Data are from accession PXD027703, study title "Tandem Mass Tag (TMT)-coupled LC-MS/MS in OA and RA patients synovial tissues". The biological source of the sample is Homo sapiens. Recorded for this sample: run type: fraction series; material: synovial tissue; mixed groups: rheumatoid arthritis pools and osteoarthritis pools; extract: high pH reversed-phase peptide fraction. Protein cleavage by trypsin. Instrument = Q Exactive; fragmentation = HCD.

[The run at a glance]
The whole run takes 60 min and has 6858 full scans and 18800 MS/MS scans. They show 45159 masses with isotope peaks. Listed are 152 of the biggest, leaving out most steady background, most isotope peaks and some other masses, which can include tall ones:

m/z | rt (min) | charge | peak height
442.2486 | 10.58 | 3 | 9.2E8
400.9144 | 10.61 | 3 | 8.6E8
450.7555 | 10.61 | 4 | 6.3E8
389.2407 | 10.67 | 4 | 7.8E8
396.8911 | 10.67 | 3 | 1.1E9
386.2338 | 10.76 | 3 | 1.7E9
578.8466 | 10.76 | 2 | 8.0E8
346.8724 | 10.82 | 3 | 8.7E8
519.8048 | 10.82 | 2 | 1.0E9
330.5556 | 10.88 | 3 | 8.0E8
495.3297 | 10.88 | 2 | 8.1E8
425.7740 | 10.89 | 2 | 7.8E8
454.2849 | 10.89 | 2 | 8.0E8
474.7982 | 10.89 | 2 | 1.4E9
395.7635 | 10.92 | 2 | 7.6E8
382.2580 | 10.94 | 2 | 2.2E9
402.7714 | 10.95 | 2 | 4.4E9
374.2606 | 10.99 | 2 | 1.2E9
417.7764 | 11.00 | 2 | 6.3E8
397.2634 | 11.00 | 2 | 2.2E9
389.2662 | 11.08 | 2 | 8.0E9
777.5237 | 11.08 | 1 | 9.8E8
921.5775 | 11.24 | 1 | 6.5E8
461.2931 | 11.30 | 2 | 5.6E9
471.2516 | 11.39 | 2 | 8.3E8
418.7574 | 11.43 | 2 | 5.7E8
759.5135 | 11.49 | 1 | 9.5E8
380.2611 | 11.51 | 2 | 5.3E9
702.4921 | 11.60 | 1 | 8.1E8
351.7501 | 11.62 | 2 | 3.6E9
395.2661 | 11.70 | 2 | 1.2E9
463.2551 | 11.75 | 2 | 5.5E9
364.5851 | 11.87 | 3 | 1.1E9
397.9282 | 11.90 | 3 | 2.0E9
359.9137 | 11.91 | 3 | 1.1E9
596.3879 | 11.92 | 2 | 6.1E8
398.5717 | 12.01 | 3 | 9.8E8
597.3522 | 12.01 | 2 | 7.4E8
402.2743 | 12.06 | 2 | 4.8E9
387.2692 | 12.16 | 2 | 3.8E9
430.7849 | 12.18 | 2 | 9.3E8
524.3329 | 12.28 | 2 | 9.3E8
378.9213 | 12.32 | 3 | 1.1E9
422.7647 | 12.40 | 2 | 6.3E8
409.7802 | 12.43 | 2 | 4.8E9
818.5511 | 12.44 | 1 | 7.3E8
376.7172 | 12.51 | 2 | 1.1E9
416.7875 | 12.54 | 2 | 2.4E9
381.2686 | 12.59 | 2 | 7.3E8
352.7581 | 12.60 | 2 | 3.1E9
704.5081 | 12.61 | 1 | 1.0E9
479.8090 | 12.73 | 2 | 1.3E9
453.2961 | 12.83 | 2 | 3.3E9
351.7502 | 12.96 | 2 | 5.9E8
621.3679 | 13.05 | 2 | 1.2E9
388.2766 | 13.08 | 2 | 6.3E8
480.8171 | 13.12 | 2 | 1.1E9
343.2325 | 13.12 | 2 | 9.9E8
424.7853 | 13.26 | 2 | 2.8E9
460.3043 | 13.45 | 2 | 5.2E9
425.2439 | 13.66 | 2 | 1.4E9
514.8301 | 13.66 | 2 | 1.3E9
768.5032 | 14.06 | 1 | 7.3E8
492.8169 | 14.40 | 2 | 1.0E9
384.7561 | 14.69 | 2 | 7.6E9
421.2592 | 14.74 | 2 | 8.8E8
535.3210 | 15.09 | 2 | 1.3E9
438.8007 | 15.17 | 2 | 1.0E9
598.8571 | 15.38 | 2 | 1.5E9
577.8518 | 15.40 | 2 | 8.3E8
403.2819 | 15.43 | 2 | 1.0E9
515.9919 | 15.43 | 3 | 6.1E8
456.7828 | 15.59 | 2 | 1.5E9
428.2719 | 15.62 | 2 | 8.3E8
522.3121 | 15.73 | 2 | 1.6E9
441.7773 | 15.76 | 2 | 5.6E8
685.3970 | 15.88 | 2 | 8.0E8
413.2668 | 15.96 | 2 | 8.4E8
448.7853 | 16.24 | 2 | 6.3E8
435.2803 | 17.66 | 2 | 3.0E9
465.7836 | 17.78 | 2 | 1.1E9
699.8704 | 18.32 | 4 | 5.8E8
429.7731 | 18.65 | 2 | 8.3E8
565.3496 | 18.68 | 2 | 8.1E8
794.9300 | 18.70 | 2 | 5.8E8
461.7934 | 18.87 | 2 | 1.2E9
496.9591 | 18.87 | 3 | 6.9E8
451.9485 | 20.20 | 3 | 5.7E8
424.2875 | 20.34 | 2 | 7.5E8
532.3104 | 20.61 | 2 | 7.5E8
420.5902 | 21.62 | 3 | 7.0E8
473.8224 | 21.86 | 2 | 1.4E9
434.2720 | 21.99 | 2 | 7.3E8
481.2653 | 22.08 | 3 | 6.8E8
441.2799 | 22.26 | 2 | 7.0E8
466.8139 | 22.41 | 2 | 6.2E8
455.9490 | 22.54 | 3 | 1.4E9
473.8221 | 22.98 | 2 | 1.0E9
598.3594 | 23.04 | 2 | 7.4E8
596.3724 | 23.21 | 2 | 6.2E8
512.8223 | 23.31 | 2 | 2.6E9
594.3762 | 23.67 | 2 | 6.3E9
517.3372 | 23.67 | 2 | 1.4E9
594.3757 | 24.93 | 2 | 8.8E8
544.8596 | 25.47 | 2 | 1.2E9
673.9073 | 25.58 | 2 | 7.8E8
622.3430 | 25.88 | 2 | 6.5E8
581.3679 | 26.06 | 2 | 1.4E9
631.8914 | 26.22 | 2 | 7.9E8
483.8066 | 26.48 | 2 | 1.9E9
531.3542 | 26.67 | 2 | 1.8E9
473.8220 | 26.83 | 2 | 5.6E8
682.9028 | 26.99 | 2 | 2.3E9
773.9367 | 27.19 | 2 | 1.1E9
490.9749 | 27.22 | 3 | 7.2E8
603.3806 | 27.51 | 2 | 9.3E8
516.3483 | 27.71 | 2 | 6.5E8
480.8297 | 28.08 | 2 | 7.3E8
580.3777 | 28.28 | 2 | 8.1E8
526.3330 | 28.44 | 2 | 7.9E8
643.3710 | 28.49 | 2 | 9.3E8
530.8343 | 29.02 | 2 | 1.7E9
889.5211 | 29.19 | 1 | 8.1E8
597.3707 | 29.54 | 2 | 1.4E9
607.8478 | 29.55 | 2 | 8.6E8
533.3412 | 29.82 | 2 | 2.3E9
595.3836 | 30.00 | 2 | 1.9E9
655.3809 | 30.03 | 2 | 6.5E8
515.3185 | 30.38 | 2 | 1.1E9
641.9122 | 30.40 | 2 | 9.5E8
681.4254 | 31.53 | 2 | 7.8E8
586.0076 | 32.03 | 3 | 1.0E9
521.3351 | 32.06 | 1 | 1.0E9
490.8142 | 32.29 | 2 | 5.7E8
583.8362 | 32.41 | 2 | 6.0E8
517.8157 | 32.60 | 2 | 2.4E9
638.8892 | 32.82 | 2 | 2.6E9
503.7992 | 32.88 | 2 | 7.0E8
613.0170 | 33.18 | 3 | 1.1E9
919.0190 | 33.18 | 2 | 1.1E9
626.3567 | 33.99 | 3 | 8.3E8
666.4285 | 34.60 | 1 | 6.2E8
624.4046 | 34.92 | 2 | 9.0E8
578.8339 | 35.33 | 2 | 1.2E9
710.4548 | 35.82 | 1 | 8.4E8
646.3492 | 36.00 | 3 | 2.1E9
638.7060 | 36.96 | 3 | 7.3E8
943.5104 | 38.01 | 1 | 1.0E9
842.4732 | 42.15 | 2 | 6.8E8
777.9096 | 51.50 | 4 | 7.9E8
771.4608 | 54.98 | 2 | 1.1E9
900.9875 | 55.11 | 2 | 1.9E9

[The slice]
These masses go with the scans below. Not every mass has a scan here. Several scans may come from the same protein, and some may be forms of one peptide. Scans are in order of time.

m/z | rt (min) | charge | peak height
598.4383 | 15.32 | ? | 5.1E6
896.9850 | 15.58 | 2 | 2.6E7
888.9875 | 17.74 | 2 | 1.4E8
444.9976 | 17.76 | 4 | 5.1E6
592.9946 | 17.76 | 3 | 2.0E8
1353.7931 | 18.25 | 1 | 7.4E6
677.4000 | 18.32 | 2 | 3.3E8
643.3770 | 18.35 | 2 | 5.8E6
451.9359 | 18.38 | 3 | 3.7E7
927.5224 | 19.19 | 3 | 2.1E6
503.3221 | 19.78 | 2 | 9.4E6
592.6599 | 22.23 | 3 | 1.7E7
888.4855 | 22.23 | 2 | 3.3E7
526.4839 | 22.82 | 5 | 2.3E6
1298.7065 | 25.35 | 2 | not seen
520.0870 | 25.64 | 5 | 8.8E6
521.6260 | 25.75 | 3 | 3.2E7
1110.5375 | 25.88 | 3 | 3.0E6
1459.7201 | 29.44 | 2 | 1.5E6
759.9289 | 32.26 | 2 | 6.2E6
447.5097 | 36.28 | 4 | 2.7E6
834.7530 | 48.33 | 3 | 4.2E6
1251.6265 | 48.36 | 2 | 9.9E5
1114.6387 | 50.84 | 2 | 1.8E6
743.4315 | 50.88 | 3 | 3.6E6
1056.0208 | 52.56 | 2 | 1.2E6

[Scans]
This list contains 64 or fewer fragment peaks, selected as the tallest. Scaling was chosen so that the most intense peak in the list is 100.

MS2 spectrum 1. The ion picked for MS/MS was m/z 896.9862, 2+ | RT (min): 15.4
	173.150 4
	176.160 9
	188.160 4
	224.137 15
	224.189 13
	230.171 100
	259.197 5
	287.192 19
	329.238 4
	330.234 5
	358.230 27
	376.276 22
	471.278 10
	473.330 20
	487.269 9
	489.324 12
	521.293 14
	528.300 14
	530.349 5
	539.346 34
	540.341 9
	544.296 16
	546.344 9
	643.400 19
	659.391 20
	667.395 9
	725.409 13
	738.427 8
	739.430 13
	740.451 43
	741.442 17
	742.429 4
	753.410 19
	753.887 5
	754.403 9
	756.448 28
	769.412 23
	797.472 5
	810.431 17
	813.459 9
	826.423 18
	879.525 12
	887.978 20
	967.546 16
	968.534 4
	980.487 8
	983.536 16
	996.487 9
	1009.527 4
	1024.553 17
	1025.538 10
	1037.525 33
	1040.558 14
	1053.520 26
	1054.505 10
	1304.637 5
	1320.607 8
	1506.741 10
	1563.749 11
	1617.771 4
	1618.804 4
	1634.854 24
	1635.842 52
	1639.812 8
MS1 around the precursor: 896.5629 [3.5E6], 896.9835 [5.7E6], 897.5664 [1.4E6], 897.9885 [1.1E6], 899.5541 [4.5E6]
Matches:
1) (+229.16)-GPSGPQGP(+15.99)GGPP(+15.99)GP(+15.99)K(+229.16) (prob. 0.60)
2) (+229.16)-GPSGPQGP(+15.99)GGP(+15.99)P(+15.99)GPK(+229.16) (prob. 0.05)
Source protein: Collagen alpha-1(I) chain (COL1A1, P02452), if the peptide is right
Labelled peaks, assuming the first:
- 230.171: cleaved tag
- 259.197: a1
- 287.192: b1
- 376.276: y1
- 471.278: b3
- 489.324: y2
- 528.300: b4
- 546.344: y3
- 659.391: y4
- 739.430: y5-17
- 753.410: b6
- 753.887: y14^2
- 756.448: y5
- 810.431: b7
- 813.459: y6
- 887.978: p-18^2
- 980.487: b9
- 983.536: y8
- 1009.527: a10
- 1037.525: b10
- 1040.558: y9
- 1304.637: b13

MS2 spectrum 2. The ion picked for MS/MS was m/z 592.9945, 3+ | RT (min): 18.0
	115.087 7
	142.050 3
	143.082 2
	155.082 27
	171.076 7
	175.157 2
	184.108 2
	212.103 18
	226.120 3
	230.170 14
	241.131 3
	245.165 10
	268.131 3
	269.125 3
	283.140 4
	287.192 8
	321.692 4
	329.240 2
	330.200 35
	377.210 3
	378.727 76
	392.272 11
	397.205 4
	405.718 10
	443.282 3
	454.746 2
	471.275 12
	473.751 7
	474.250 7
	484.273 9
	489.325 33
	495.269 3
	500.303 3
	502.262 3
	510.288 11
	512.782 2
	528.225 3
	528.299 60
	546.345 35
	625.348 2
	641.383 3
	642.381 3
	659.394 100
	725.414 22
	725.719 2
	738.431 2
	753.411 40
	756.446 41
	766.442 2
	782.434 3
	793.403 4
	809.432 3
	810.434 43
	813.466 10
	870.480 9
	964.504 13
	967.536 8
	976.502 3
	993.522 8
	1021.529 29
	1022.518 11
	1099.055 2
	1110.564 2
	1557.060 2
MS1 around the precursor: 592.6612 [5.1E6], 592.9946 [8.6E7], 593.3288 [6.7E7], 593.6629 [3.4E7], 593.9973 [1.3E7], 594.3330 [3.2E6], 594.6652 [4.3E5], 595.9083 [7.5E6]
Matches:
1) (+229.16)-GPSGPQGPGGPP(+15.99)GP(+15.99)K(+229.16) (prob. 0.90)
Source protein: Collagen alpha-1(I) chain (COL1A1, P02452)
Labelled peaks:
- 143.082: internal-P(+15.99)G-28
- 155.082: internal-GP
- 171.076: internal-P(+15.99)G
- 212.103: internal-GPG
- 226.120: internal-PQ
- 230.170: cleaved tag
- 245.165: y2^2
- 268.131: internal-GPP(+15.99)
- 269.125: internal-GPGG
- 283.140: internal-GPQ
- 287.192: b1
- 330.200: y4^2
- 378.727: y5^2
- 443.282: a3
- 471.275: b3
- 484.273: y8^2
- 489.325: y2
- 500.303: a4
- 510.288: b4-18
- 512.782: y9^2
- 528.299: b4
- 546.345: y3
- 625.348: b5
- 641.383: y4-18
- 659.394: y4
- 725.414: a6
- 753.411: b6
- 756.446: y5
- 782.434: a7
- 793.403: b7-17
- 810.434: b7
- 813.466: y6
- 870.480: y7
- 964.504: b9
- 967.536: y8
- 1021.529: b10

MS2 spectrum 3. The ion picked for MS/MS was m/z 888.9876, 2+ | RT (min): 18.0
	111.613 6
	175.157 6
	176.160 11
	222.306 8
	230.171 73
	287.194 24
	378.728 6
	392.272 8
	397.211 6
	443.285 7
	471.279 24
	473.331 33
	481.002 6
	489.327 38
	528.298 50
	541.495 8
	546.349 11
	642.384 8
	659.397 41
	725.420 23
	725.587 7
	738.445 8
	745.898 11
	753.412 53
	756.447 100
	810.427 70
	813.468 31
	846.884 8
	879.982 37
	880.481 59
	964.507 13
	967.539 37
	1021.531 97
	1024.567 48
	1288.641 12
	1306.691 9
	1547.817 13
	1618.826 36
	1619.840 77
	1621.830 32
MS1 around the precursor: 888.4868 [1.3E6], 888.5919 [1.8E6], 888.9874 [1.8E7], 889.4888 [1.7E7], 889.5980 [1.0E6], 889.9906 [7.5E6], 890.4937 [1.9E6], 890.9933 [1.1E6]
Same neutral mass as scan 2, in a different charge state and at about the same time. Recurring here: that scan's b9, b10, y2, y3, y4, y5, y6 and y8.
Matches:
1) (+229.16)-GPSGPQGPGGPP(+15.99)GP(+15.99)K(+229.16) (prob. 0.75)
Source protein: Collagen alpha-1(I) chain (COL1A1, P02452), if the peptide is right
Labelled peaks:
- 230.171: cleaved tag
- 287.194: b1
- 443.285: a3
- 471.279: b3
- 489.327: y2
- 528.298: b4
- 546.349: y3
- 659.397: y4
- 725.420: a6
- 745.898: y14^2
- 753.412: b6
- 756.447: y5
- 810.427: b7
- 813.468: y6
- 879.982: p-18^2
- 880.481: p-17^2
- 964.507: b9
- 967.539: y8
- 1021.531: b10
- 1024.567: y9
- 1288.641: b13
- 1306.691: y12

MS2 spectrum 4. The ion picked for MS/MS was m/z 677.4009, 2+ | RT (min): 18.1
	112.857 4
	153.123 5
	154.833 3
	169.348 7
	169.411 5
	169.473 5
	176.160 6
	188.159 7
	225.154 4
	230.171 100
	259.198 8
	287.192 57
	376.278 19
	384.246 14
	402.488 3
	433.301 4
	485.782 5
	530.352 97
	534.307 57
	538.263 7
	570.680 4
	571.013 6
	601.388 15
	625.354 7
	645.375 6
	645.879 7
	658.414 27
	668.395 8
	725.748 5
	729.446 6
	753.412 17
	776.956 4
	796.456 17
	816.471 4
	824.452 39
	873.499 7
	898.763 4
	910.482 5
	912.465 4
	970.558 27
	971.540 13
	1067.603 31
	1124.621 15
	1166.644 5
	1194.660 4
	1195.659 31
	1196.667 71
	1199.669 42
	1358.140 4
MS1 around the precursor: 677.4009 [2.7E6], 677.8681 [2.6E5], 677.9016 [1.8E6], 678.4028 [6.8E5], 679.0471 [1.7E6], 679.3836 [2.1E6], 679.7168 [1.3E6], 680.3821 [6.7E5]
Matches:
1) (+229.16)-GPPGSAGAPGK(+229.16) (prob. 0.99)
Source protein: Collagen alpha-1(I) chain (COL1A1, P02452)
Labelled peaks:
- 230.171: cleaved tag
- 259.198: a1
- 287.192: b1
- 376.278: y1
- 384.246: b2
- 433.301: y2
- 485.782: y9^2
- 530.352: y3
- 534.307: y10^2
- 601.388: y4
- 625.354: b5
- 658.414: y5
- 668.395: p-18^2
- 729.446: y6
- 753.412: b7
- 796.456: a8
- 816.471: y7
- 824.452: b8
- 873.499: y8
- 970.558: y9
- 1067.603: y10

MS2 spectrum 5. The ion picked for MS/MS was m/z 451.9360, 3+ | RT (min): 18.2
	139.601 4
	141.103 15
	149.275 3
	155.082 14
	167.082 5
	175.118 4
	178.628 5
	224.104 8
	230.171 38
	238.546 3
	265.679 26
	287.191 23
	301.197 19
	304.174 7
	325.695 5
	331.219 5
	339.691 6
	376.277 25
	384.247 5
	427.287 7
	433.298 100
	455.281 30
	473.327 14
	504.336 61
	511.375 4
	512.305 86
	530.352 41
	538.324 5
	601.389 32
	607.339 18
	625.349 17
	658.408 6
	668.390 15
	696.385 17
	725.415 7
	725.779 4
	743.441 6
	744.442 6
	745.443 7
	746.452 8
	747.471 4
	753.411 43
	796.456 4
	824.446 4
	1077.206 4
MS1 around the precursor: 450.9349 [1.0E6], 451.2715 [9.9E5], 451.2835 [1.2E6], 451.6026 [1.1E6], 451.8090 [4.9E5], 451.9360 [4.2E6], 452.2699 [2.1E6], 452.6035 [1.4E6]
Same neutral mass as scan 4, in a different charge state and at about the same time. The peaks in common include that scan's b5, b7, b8, y1, y2, y3, y4 and y5.
Matches:
1) (+229.16)-GPPGSAGAPGK(+229.16) (prob. 0.85)
2) (+229.16)-GPAGPSGPAGK(+229.16) (prob. 0.15)
Source protein: Collagen alpha-1(I) chain (COL1A1, P02452)
Labelled peaks, assuming the first:
- 155.082: internal-PG
- 230.171: cleaved tag
- 265.679: y3^2
- 287.191: b1
- 301.197: y4^2
- 376.277: y1
- 384.247: b2
- 433.298: y2
- 530.352: y3
- 538.324: b4
- 601.389: y4
- 607.339: b5-18
- 625.349: b5
- 658.408: y5
- 668.390: a6
- 696.385: b6
- 725.415: a7
- 753.411: b7
- 796.456: a8
- 824.446: b8

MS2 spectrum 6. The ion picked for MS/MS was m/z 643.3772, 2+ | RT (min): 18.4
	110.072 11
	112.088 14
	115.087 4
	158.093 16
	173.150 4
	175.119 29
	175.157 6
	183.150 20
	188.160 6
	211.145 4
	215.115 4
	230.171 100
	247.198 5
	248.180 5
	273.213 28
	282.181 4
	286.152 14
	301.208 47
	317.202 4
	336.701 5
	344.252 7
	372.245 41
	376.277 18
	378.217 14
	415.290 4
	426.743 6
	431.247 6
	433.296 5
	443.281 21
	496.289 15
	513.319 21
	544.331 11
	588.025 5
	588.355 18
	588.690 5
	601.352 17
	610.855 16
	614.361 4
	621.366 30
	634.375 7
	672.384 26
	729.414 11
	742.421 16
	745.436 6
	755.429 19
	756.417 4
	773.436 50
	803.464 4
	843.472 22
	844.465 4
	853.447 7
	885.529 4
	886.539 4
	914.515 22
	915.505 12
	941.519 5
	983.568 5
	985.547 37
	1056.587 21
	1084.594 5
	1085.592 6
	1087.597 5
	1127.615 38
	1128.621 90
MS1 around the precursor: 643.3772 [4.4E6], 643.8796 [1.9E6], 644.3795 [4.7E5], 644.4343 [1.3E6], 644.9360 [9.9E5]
Matches:
1) (+229.16)-AAATGATPIAGR (prob. 0.99)
Source protein: Small ribosomal subunit protein uS2B (RPSA2, A0A8I5KQE6) (or a close relative)
Labelled peaks:
- 112.088: imm. R-17
- 158.093: y1-17
- 175.119: y1
- 183.150: internal-PI-28
- 211.145: internal-PI
- 215.115: y2-17
- 230.171: cleaved tag
- 273.213: a1
- 282.181: internal-PIA
- 286.152: y3-17
- 301.208: b1
- 344.252: a2
- 372.245: b2
- 415.290: a3
- 443.281: b3
- 496.289: y5-17
- 513.319: y5
- 544.331: b4
- 601.352: b5
- 614.361: y6
- 634.375: p-18^2
- 672.384: b6
- 742.421: y8
- 755.429: b7-18
- 773.436: b7
- 843.472: y9
- 914.515: y10
- 983.568: b9
- 985.547: y11

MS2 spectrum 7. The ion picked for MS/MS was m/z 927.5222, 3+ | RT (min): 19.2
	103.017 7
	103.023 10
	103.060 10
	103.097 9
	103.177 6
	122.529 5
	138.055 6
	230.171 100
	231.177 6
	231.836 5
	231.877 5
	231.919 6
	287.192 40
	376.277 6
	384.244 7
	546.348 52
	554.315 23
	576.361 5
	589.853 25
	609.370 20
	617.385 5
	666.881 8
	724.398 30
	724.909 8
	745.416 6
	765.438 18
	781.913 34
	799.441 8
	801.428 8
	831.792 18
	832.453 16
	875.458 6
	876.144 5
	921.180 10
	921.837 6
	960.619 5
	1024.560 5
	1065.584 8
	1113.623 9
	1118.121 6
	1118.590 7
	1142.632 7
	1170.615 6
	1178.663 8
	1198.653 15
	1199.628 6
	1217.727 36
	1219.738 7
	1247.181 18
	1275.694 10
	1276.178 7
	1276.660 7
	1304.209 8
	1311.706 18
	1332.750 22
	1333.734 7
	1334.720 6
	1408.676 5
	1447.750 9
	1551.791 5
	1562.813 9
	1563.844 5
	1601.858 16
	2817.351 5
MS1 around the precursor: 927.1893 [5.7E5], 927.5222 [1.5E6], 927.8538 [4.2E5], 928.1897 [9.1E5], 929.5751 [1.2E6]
Matches: no peptide assigned

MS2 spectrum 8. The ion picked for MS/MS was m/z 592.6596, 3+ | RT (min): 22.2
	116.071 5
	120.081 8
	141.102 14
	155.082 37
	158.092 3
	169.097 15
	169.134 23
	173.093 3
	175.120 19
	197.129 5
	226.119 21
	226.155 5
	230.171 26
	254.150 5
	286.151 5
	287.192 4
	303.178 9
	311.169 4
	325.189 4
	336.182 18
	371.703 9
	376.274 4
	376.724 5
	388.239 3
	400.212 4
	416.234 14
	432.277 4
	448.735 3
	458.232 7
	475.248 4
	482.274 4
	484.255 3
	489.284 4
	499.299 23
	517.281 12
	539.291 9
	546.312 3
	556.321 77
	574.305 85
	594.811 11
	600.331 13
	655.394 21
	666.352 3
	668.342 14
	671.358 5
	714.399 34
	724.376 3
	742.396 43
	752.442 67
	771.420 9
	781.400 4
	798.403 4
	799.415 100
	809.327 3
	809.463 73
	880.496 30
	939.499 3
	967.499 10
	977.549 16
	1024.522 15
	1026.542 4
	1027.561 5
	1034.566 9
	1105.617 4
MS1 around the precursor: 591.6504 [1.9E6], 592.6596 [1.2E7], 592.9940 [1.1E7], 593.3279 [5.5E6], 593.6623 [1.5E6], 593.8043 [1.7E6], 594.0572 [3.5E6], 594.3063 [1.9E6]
Matches:
1) (+229.16)-GETGPAGPAGPVGPVGAR (prob. 0.99)
Source protein: Collagen alpha-1(I) chain (COL1A1, P02452)
Labelled peaks:
- 141.102: internal-PA-28
- 155.082: internal-GP
- 158.092: y1-17
- 169.097: internal-PA
- 169.134: internal-PV-28
- 175.120: y1
- 197.129: internal-PV
- 226.119: internal-GPA
- 230.171: cleaved tag
- 254.150: internal-GPV
- 286.151: y3-17
- 287.192: b1
- 303.178: y3
- 311.169: internal-GPVG
- 325.189: internal-AGPV
- 376.724: y8^2
- 388.239: a2
- 416.234: b2
- 482.274: y5-17
- 489.284: y11^2
- 499.299: y5
- 517.281: b3
- 539.291: y6-17
- 546.312: a4
- 556.321: y6
- 574.305: b4
- 655.394: y7
- 671.358: b5
- 714.399: a6
- 724.376: b6-18
- 742.396: b6
- 752.442: y8
- 771.420: a7
- 781.400: b7-18
- 799.415: b7
- 809.463: y9
- 880.496: y10
- 967.499: b9
- 977.549: y11
- 1024.522: b10
- 1034.566: y12
- 1105.617: y13

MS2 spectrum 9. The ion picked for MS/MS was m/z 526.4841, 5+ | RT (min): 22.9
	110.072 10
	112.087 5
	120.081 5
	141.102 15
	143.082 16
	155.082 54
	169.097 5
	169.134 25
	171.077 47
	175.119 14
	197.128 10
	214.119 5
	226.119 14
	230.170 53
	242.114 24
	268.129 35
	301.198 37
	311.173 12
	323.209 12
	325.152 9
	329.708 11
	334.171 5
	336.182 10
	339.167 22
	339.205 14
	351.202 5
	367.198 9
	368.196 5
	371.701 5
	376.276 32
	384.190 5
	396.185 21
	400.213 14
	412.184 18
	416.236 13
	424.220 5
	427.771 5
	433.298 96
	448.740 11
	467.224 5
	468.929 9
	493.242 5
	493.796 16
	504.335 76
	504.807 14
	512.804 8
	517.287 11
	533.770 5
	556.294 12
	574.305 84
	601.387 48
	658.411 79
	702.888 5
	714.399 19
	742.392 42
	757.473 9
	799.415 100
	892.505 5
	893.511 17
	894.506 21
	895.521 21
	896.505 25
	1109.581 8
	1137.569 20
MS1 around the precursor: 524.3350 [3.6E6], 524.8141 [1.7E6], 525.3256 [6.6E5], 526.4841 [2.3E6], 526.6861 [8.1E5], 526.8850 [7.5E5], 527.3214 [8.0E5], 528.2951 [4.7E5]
Matches:
1) (+229.16)-GETGPAGRPGEVGPPGPPGPAGEK(+229.16) picked at isotope +2 (prob. 0.60)
Source protein: Collagen alpha-1(I) chain (COL1A1, P02452), if the peptide is right
Labelled peaks:
- 112.087: imm. R-17
- 226.119: internal-GPA
- 230.170: cleaved tag
- 351.202: internal-VGPP
- 376.276: y1
- 416.236: b2
- 517.287: b3
- 556.294: b4-18
- 574.305: b4
- 714.399: a6
- 742.392: b6
- 799.415: b7
- 1109.581: b10

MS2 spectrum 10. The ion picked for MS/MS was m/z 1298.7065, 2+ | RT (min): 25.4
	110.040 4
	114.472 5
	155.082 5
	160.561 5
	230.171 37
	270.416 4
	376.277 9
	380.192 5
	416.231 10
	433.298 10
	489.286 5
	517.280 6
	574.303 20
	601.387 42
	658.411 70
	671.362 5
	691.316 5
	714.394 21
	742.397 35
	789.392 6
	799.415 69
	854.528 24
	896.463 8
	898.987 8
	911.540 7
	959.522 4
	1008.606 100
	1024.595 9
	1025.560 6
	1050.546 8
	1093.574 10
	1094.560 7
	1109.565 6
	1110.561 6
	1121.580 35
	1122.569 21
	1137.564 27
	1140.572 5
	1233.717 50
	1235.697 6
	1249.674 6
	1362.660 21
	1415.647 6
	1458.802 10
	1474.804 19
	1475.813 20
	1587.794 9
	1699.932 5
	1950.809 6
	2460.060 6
Matches:
1) (+229.16)-GETGPAGPAGPVGPVGARGPAGPQGPR picked at isotope +3 (prob. 0.85)
Source protein: Collagen alpha-1(I) chain (COL1A1, P02452)
Labelled peaks:
- 230.171: cleaved tag
- 380.192: internal-PQGP
- 416.231: b2
- 489.286: a3
- 517.280: b3
- 574.303: b4
- 671.362: b5
- 714.394: a6
- 742.397: b6
- 799.415: b7
- 896.463: b8
- 898.987: b19-18^2
- 1121.580: b11

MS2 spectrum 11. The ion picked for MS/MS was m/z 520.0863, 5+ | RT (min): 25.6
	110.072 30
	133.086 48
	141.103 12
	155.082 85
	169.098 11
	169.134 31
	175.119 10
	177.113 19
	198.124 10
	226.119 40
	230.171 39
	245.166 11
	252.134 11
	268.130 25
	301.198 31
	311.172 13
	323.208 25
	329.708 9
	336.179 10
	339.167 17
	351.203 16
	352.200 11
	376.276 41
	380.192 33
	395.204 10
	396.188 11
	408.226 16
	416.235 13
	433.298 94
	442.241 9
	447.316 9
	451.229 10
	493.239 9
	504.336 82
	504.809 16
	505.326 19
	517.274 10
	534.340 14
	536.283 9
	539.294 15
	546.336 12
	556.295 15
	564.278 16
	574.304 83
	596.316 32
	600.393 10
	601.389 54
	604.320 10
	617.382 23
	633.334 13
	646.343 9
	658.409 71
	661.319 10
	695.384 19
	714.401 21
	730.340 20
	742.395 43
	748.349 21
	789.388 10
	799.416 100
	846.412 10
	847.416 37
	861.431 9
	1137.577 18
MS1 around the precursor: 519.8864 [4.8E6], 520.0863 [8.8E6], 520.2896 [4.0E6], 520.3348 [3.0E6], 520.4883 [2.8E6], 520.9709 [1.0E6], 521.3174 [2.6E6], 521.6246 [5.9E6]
Matches:
1) (+229.16)-GETGPAGPAGPVGPVGARGPAGPQGPR picked at isotope +3 (prob. 0.60)
Source protein: Collagen alpha-1(I) chain (COL1A1, P02452), if the peptide is right
Labelled peaks:
- 175.119: y1
- 230.171: cleaved tag
- 416.235: b2
- 556.295: b4-18
- 574.304: b4
- 714.401: a6
- 742.395: b6
- 799.416: b7

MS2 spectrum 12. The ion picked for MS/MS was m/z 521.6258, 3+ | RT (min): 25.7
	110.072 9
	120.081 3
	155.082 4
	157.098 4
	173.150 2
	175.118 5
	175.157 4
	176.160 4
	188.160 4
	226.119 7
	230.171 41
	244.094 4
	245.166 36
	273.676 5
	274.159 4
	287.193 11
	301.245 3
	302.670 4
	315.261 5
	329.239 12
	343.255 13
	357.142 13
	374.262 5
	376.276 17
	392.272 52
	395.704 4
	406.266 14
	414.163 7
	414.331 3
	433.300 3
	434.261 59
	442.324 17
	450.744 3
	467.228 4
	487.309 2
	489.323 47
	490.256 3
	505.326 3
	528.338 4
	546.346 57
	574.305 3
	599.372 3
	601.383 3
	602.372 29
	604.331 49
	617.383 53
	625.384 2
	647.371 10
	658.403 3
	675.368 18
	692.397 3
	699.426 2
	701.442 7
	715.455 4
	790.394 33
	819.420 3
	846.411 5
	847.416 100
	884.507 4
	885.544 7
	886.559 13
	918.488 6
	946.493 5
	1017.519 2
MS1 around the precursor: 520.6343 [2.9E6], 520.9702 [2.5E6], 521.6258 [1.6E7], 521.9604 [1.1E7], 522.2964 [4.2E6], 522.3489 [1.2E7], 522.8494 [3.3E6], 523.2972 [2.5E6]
Matches:
1) (+229.16)-GFP(+15.99)GADGVAGP(+15.99)K(+229.16) (prob. 0.75)
Source protein: Collagen alpha-1(I) chain (COL1A1, P02452), if the peptide is right
Labelled peaks:
- 120.081: imm. F
- 157.098: internal-GV
- 230.171: cleaved tag
- 244.094: internal-GAD
- 245.166: y2^2
- 273.676: y3^2
- 287.193: b1
- 357.142: internal-P(+15.99)GAD
- 376.276: y1
- 406.266: a2
- 414.163: internal-P(+15.99)GADG
- 434.261: b2
- 489.323: y2
- 528.338: y3-18
- 546.346: y3
- 599.372: y4-18
- 604.331: b4
- 617.383: y4
- 647.371: a5
- 675.368: b5
- 699.426: y5-17
- 790.394: b6
- 819.420: a7
- 847.416: b7
- 918.488: a8
- 946.493: b8
- 1017.519: b9

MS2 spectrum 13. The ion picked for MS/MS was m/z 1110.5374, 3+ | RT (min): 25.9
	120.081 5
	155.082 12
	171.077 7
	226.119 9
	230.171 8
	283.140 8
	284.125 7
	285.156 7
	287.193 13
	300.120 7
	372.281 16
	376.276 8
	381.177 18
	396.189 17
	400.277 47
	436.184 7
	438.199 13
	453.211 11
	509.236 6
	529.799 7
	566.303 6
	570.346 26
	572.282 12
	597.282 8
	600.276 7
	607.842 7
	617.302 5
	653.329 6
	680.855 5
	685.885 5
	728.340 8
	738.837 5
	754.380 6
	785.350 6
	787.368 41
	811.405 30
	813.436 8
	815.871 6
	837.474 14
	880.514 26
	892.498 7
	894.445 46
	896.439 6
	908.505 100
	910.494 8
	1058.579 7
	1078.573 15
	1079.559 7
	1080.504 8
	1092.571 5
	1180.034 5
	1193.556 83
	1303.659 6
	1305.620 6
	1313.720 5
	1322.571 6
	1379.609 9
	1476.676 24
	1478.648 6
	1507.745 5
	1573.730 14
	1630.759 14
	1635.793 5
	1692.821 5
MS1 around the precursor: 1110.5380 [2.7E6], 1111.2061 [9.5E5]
Matches:
1) (+229.16)-GLP(+15.99)GPP(+15.99)GAP(+15.99)GPQGFQGP(+15.99)P(+15.99)GEPGEPGASGPM(+15.99)GPR (prob. 0.05)
2) (+229.16)-GLP(+15.99)GP(+15.99)PGAP(+15.99)GPQGFQGPP(+15.99)GEP(+15.99)GEPGASGPM(+15.99)GPR (prob. 0.05)
3) (+229.16)-GLP(+15.99)GP(+15.99)PGAP(+15.99)GPQGFQGPP(+15.99)GEPGEP(+15.99)GASGPM(+15.99)GPR (prob. 0.05)
4) (+229.16)-GLP(+15.99)GP(+15.99)PGAP(+15.99)GPQGFQGP(+15.99)P(+15.99)GEPGEP(+15.99)GASGPMGPR (prob. 0.05)
Source protein: Collagen alpha-1(I) chain (COL1A1, P02452), if the peptide is right
Labelled peaks, assuming the first:
- 120.081: imm. F
- 226.119: internal-PGA
- 230.171: cleaved tag
- 283.140: internal-GPQ
- 284.125: internal-GP(+15.99)P(+15.99)
- 287.193: b1
- 300.120: internal-P(+15.99)GE
- 372.281: a2
- 381.177: internal-P(+15.99)GPP(+15.99)
- 396.189: internal-P(+15.99)GPQ
- 400.277: b2
- 438.199: internal-P(+15.99)GPP(+15.99)G
- 453.211: internal-P(+15.99)GPQG
- 509.236: internal-P(+15.99)GPP(+15.99)GA
- 566.303: y6-64
- 570.346: b4
- 600.276: internal-P(+15.99)GPQGF
- 837.474: b7
- 880.514: a8
- 908.505: b8
- 1078.573: b10
- 1573.730: y17-64
- 1630.759: y18-64

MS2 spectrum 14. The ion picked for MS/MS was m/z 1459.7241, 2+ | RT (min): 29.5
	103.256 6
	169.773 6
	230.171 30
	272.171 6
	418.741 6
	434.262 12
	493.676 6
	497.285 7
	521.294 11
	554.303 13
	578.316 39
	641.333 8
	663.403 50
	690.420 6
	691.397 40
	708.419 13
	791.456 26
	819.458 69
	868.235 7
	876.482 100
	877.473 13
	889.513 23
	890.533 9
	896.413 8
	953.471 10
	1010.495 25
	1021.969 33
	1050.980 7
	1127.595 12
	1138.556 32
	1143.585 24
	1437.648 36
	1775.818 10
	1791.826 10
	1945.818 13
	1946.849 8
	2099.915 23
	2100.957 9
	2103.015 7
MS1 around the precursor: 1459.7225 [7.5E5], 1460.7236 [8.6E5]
Matches:
1) (+229.16)-GFSGLQGPPGPP(+15.99)GSP(+15.99)GEQGPSGASGPAGPR (prob. 0.50)
2) (+229.16)-GFSGLQGPP(+15.99)GPPGSP(+15.99)GEQGPSGASGPAGPR (prob. 0.15)
Source protein: Collagen alpha-1(I) chain (COL1A1, P02452), if the peptide is right
Labelled peaks, assuming the first:
- 230.171: cleaved tag
- 272.171: y2
- 434.262: b2
- 497.285: y5
- 521.294: b3
- 554.303: y6
- 578.316: b4
- 641.333: y7
- 663.403: a5
- 691.397: b5
- 791.456: a6
- 819.458: b6
- 876.482: b7
- 896.413: y20^2
- 953.471: y11
- 1010.495: y12
- 1021.969: y23^2
- 1127.595: b10
- 1138.556: y13
- 1437.648: y16
- 1791.826: y20

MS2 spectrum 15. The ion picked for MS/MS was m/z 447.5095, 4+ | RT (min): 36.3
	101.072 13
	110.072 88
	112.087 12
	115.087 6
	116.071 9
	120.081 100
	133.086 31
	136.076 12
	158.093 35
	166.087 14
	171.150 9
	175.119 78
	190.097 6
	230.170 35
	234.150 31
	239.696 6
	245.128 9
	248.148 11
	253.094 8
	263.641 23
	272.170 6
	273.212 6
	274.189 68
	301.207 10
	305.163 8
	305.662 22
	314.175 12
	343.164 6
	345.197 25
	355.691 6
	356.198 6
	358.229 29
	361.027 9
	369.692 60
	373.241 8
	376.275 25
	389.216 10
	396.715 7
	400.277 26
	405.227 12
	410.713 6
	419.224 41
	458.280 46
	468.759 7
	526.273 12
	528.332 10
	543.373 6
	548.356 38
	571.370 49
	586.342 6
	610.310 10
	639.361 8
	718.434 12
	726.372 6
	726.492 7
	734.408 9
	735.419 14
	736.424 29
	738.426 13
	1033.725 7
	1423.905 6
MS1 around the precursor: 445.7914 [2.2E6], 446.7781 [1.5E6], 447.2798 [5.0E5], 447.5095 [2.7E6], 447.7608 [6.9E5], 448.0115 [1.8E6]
Matches:
1) (+229.16)-AGHDQVVVLLHDVR (prob. 0.98)
Source protein: Cytochrome b-245 chaperone 1 (CYBC1, Q9BQA9)
Labelled peaks:
- 101.072: imm. Q
- 110.072: imm. H
- 112.087: imm. R-17
- 158.093: y1-17
- 175.119: y1
- 230.170: cleaved tag
- 248.148: b3^2
- 253.094: internal-HD
- 263.641: y4^2
- 273.212: a1
- 274.189: y2
- 301.207: b1
- 305.662: b4^2
- 343.164: internal-DQV
- 358.229: b2
- 369.692: b5^2
- 389.216: y3
- 410.713: b6-17^2
- 419.224: b6^2
- 468.759: b7^2
- 526.273: y4
- 610.310: b4
- 639.361: y5
- 735.419: y6-17

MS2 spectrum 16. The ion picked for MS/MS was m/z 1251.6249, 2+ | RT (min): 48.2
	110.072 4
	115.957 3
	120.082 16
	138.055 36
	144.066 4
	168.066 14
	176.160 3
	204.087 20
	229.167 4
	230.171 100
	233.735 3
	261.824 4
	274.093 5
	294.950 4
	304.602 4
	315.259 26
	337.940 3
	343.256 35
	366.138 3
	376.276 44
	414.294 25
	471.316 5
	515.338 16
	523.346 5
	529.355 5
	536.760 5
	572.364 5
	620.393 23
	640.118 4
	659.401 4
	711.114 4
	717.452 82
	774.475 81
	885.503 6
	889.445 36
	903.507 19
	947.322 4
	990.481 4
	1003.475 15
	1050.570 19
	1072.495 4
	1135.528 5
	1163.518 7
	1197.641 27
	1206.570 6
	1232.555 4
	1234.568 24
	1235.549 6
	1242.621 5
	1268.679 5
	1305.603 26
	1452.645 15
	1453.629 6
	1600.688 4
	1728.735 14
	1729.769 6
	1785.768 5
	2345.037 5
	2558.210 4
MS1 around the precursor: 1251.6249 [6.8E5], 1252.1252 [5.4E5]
Matches:
1) (+229.16)-LATGSDDNC(+57.02)AAFFEGPPFK(+229.16) (prob. 0.99)
Source protein: WD repeat-containing protein 1 (WDR1, O75083)
Labelled peaks:
- 120.082: imm. F
- 230.171: cleaved tag
- 315.259: a1
- 343.256: b1
- 376.276: y1
- 414.294: b2
- 515.338: b3
- 523.346: y2
- 572.364: b4
- 620.393: y3
- 659.401: b5
- 717.452: y4
- 774.475: y5
- 885.503: y6-18
- 889.445: b7
- 903.507: y6
- 1003.475: b8
- 1050.570: y7
- 1135.528: a9
- 1163.518: b9
- 1197.641: y8
- 1234.568: b10
- 1242.621: p-18^2
- 1268.679: y9
- 1305.603: b11
- 1452.645: b12
- 1785.768: b15

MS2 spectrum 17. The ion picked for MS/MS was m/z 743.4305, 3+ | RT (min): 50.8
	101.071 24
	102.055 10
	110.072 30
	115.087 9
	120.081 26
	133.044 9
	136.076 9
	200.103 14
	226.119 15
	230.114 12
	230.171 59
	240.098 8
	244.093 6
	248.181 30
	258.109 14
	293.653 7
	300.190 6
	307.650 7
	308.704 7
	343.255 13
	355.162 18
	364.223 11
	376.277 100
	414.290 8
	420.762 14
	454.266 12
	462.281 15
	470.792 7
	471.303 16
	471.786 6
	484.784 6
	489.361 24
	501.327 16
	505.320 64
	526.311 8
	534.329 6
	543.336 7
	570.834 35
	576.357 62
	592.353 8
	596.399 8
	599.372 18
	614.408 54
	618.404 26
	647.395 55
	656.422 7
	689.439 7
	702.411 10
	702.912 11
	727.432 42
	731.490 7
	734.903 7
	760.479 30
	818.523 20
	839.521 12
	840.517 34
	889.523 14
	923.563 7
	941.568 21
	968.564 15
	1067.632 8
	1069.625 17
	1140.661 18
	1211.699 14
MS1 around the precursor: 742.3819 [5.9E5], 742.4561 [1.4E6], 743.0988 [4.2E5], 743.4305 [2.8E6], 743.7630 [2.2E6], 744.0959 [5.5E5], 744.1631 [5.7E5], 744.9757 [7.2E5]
Matches:
1) (+229.16)-LQQQLTQAAQELAAEK(+229.16) (prob. 0.99)
Source protein: Early endosome antigen 1 (EEA1, Q15075)
Labelled peaks:
- 101.071: imm. Q
- 102.055: imm. E
- 200.103: internal-QA
- 230.114: internal-TQ
- 230.171: cleaved tag
- 240.098: internal-QE-18
- 258.109: internal-QE
- 343.255: b1
- 376.277: y1
- 505.320: y2
- 576.357: y3
- 599.372: b3
- 647.395: y4
- 727.432: b4
- 760.479: y5
- 840.517: b5
- 889.523: y6
- 941.568: b6
- 1069.625: b7
- 1140.661: b8
- 1211.699: b9

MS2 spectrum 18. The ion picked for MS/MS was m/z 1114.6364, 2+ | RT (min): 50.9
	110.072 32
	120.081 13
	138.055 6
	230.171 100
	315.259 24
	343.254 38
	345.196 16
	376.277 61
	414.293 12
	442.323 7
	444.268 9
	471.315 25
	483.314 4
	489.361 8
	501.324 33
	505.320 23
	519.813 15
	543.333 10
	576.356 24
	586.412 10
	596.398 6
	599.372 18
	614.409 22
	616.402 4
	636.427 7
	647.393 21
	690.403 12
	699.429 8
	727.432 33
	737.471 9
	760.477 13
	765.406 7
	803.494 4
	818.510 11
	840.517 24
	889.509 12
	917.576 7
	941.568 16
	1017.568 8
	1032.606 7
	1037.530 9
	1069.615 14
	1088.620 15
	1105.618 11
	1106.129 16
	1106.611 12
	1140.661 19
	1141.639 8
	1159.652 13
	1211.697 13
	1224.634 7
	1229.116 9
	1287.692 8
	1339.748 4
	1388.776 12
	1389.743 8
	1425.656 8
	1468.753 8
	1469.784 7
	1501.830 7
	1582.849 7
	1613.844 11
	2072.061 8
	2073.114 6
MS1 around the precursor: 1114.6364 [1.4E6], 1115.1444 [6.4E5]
The same neutral mass as scan 17, in a different charge state and at about the same time. Shared peaks include that scan's b8, b9, y1, y2, y3, y4, y5 and y6.
Matches:
1) (+229.16)-LQQQLTQAAQELAAEK(+229.16) (prob. 0.99)
Source protein: Early endosome antigen 1 (EEA1, Q15075)
Labelled peaks:
- 230.171: cleaved tag
- 315.259: a1
- 343.254: b1
- 376.277: y1
- 471.315: b2
- 505.320: y2
- 576.356: y3
- 599.372: b3
- 647.393: y4
- 727.432: b4
- 760.477: y5
- 840.517: b5
- 889.509: y6
- 941.568: b6
- 1017.568: y7
- 1069.615: b7
- 1088.620: y8
- 1105.618: p-18^2
- 1106.129: p-17^2
- 1140.661: b8
- 1141.639: y9-18
- 1159.652: y9
- 1211.697: b9
- 1339.748: b10
- 1388.776: y11
- 1501.830: y12

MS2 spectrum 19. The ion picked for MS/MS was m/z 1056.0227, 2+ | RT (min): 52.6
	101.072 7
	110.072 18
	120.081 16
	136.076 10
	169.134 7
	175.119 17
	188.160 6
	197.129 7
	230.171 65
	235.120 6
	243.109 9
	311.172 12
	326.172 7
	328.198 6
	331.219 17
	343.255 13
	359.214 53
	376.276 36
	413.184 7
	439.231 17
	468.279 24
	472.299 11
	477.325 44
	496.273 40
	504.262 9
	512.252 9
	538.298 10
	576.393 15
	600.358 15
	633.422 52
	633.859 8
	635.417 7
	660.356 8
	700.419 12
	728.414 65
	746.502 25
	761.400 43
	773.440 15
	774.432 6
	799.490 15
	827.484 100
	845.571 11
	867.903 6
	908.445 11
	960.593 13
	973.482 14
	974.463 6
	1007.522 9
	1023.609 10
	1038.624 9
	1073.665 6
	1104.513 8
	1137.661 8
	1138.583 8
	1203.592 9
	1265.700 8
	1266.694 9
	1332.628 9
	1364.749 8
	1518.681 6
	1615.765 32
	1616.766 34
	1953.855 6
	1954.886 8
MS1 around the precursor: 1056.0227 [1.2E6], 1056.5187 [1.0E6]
Matches:
1) (+229.16)-EHPWEVMPDLYFYR (prob. 0.99)
Source protein: Small ribosomal subunit protein uS2B (RPSA2, A0A8I5KQE6) (or a close relative)
Labelled peaks:
- 110.072: imm. H
- 120.081: imm. F
- 136.076: imm. Y
- 175.119: y1
- 230.171: cleaved tag
- 326.172: internal-PDL
- 331.219: a1
- 359.214: b1
- 413.184: internal-PWE
- 468.279: a2
- 496.273: b2
- 512.252: internal-PWEV
- 761.400: y5
- 867.903: y13-18^2
- 908.445: b5
- 973.482: y7
- 1007.522: b6
- 1104.513: y8
- 1203.592: y9
- 1332.628: y10
- 1615.765: y12
- 1616.766: y12 iso1

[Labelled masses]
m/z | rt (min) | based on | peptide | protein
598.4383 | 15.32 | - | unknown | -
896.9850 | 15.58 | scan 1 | (+229.16)-GPSGPQGP(+15.99)GGPP(+15.99)GP(+15.99)K(+229.16) (uncertain) | COL1A1, if the peptide is right
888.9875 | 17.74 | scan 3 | (+229.16)-GPSGPQGPGGPP(+15.99)GP(+15.99)K(+229.16) (uncertain) | COL1A1, if the peptide is right
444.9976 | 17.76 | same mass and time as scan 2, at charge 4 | (+229.16)-GPSGPQGPGGPP(+15.99)GP(+15.99)K(+229.16) | COL1A1
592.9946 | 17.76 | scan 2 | (+229.16)-GPSGPQGPGGPP(+15.99)GP(+15.99)K(+229.16) | COL1A1
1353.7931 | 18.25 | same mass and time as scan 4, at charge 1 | (+229.16)-GPPGSAGAPGK(+229.16) | COL1A1
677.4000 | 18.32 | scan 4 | (+229.16)-GPPGSAGAPGK(+229.16) | COL1A1
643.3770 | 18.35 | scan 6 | (+229.16)-AAATGATPIAGR | RPSA2 (or a close relative)
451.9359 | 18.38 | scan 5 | (+229.16)-GPPGSAGAPGK(+229.16) | COL1A1
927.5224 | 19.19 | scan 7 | unknown | -
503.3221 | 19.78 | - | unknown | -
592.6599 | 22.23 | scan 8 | (+229.16)-GETGPAGPAGPVGPVGAR | COL1A1
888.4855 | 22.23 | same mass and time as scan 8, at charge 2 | (+229.16)-GETGPAGPAGPVGPVGAR | COL1A1
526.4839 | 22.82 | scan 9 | (+229.16)-GETGPAGRPGEVGPPGPPGPAGEK(+229.16) picked at isotope +2 (uncertain) | COL1A1, if the peptide is right
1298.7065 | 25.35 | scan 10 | (+229.16)-GETGPAGPAGPVGPVGARGPAGPQGPR picked at isotope +3 | COL1A1
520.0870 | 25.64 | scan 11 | (+229.16)-GETGPAGPAGPVGPVGARGPAGPQGPR picked at isotope +3 (uncertain) | COL1A1, if the peptide is right
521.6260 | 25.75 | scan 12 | (+229.16)-GFP(+15.99)GADGVAGP(+15.99)K(+229.16) (uncertain) | COL1A1, if the peptide is right
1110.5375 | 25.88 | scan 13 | (+229.16)-GLP(+15.99)GPP(+15.99)GAP(+15.99)GPQGFQGP(+15.99)P(+15.99)GEPGEPGASGPM(+15.99)GPR (only a guess) | COL1A1, if the peptide is right
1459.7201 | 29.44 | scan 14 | (+229.16)-GFSGLQGPPGPP(+15.99)GSP(+15.99)GEQGPSGASGPAGPR (uncertain) | COL1A1, if the peptide is right
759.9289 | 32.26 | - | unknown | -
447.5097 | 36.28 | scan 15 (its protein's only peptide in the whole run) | (+229.16)-AGHDQVVVLLHDVR | CYBC1 (rests on one peptide)
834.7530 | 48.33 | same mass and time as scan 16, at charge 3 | (+229.16)-LATGSDDNC(+57.02)AAFFEGPPFK(+229.16) | WDR1
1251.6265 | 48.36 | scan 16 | (+229.16)-LATGSDDNC(+57.02)AAFFEGPPFK(+229.16) | WDR1
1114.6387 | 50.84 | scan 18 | (+229.16)-LQQQLTQAAQELAAEK(+229.16) | EEA1
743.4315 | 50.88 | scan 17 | (+229.16)-LQQQLTQAAQELAAEK(+229.16) | EEA1
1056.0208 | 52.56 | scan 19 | (+229.16)-EHPWEVMPDLYFYR | RPSA2 (or a close relative)

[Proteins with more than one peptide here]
- Scans 2, 4, 5, 8 and 10: 4 peptides of Collagen alpha-1(I) chain (COL1A1, P02452). These scans cover residues 416-430, 1067-1093 and 1142-1152 of its 1464 residues. Scans 1, 3, 9, 11, 12, 13 and 14 may belong here too.
- Scans 6 and 19: 2 peptides of Small ribosomal subunit protein uS2B (RPSA2, A0A8I5KQE6). These scans cover residues 91-102 and 192-205 of its 295 residues. Each could also come from a close relative.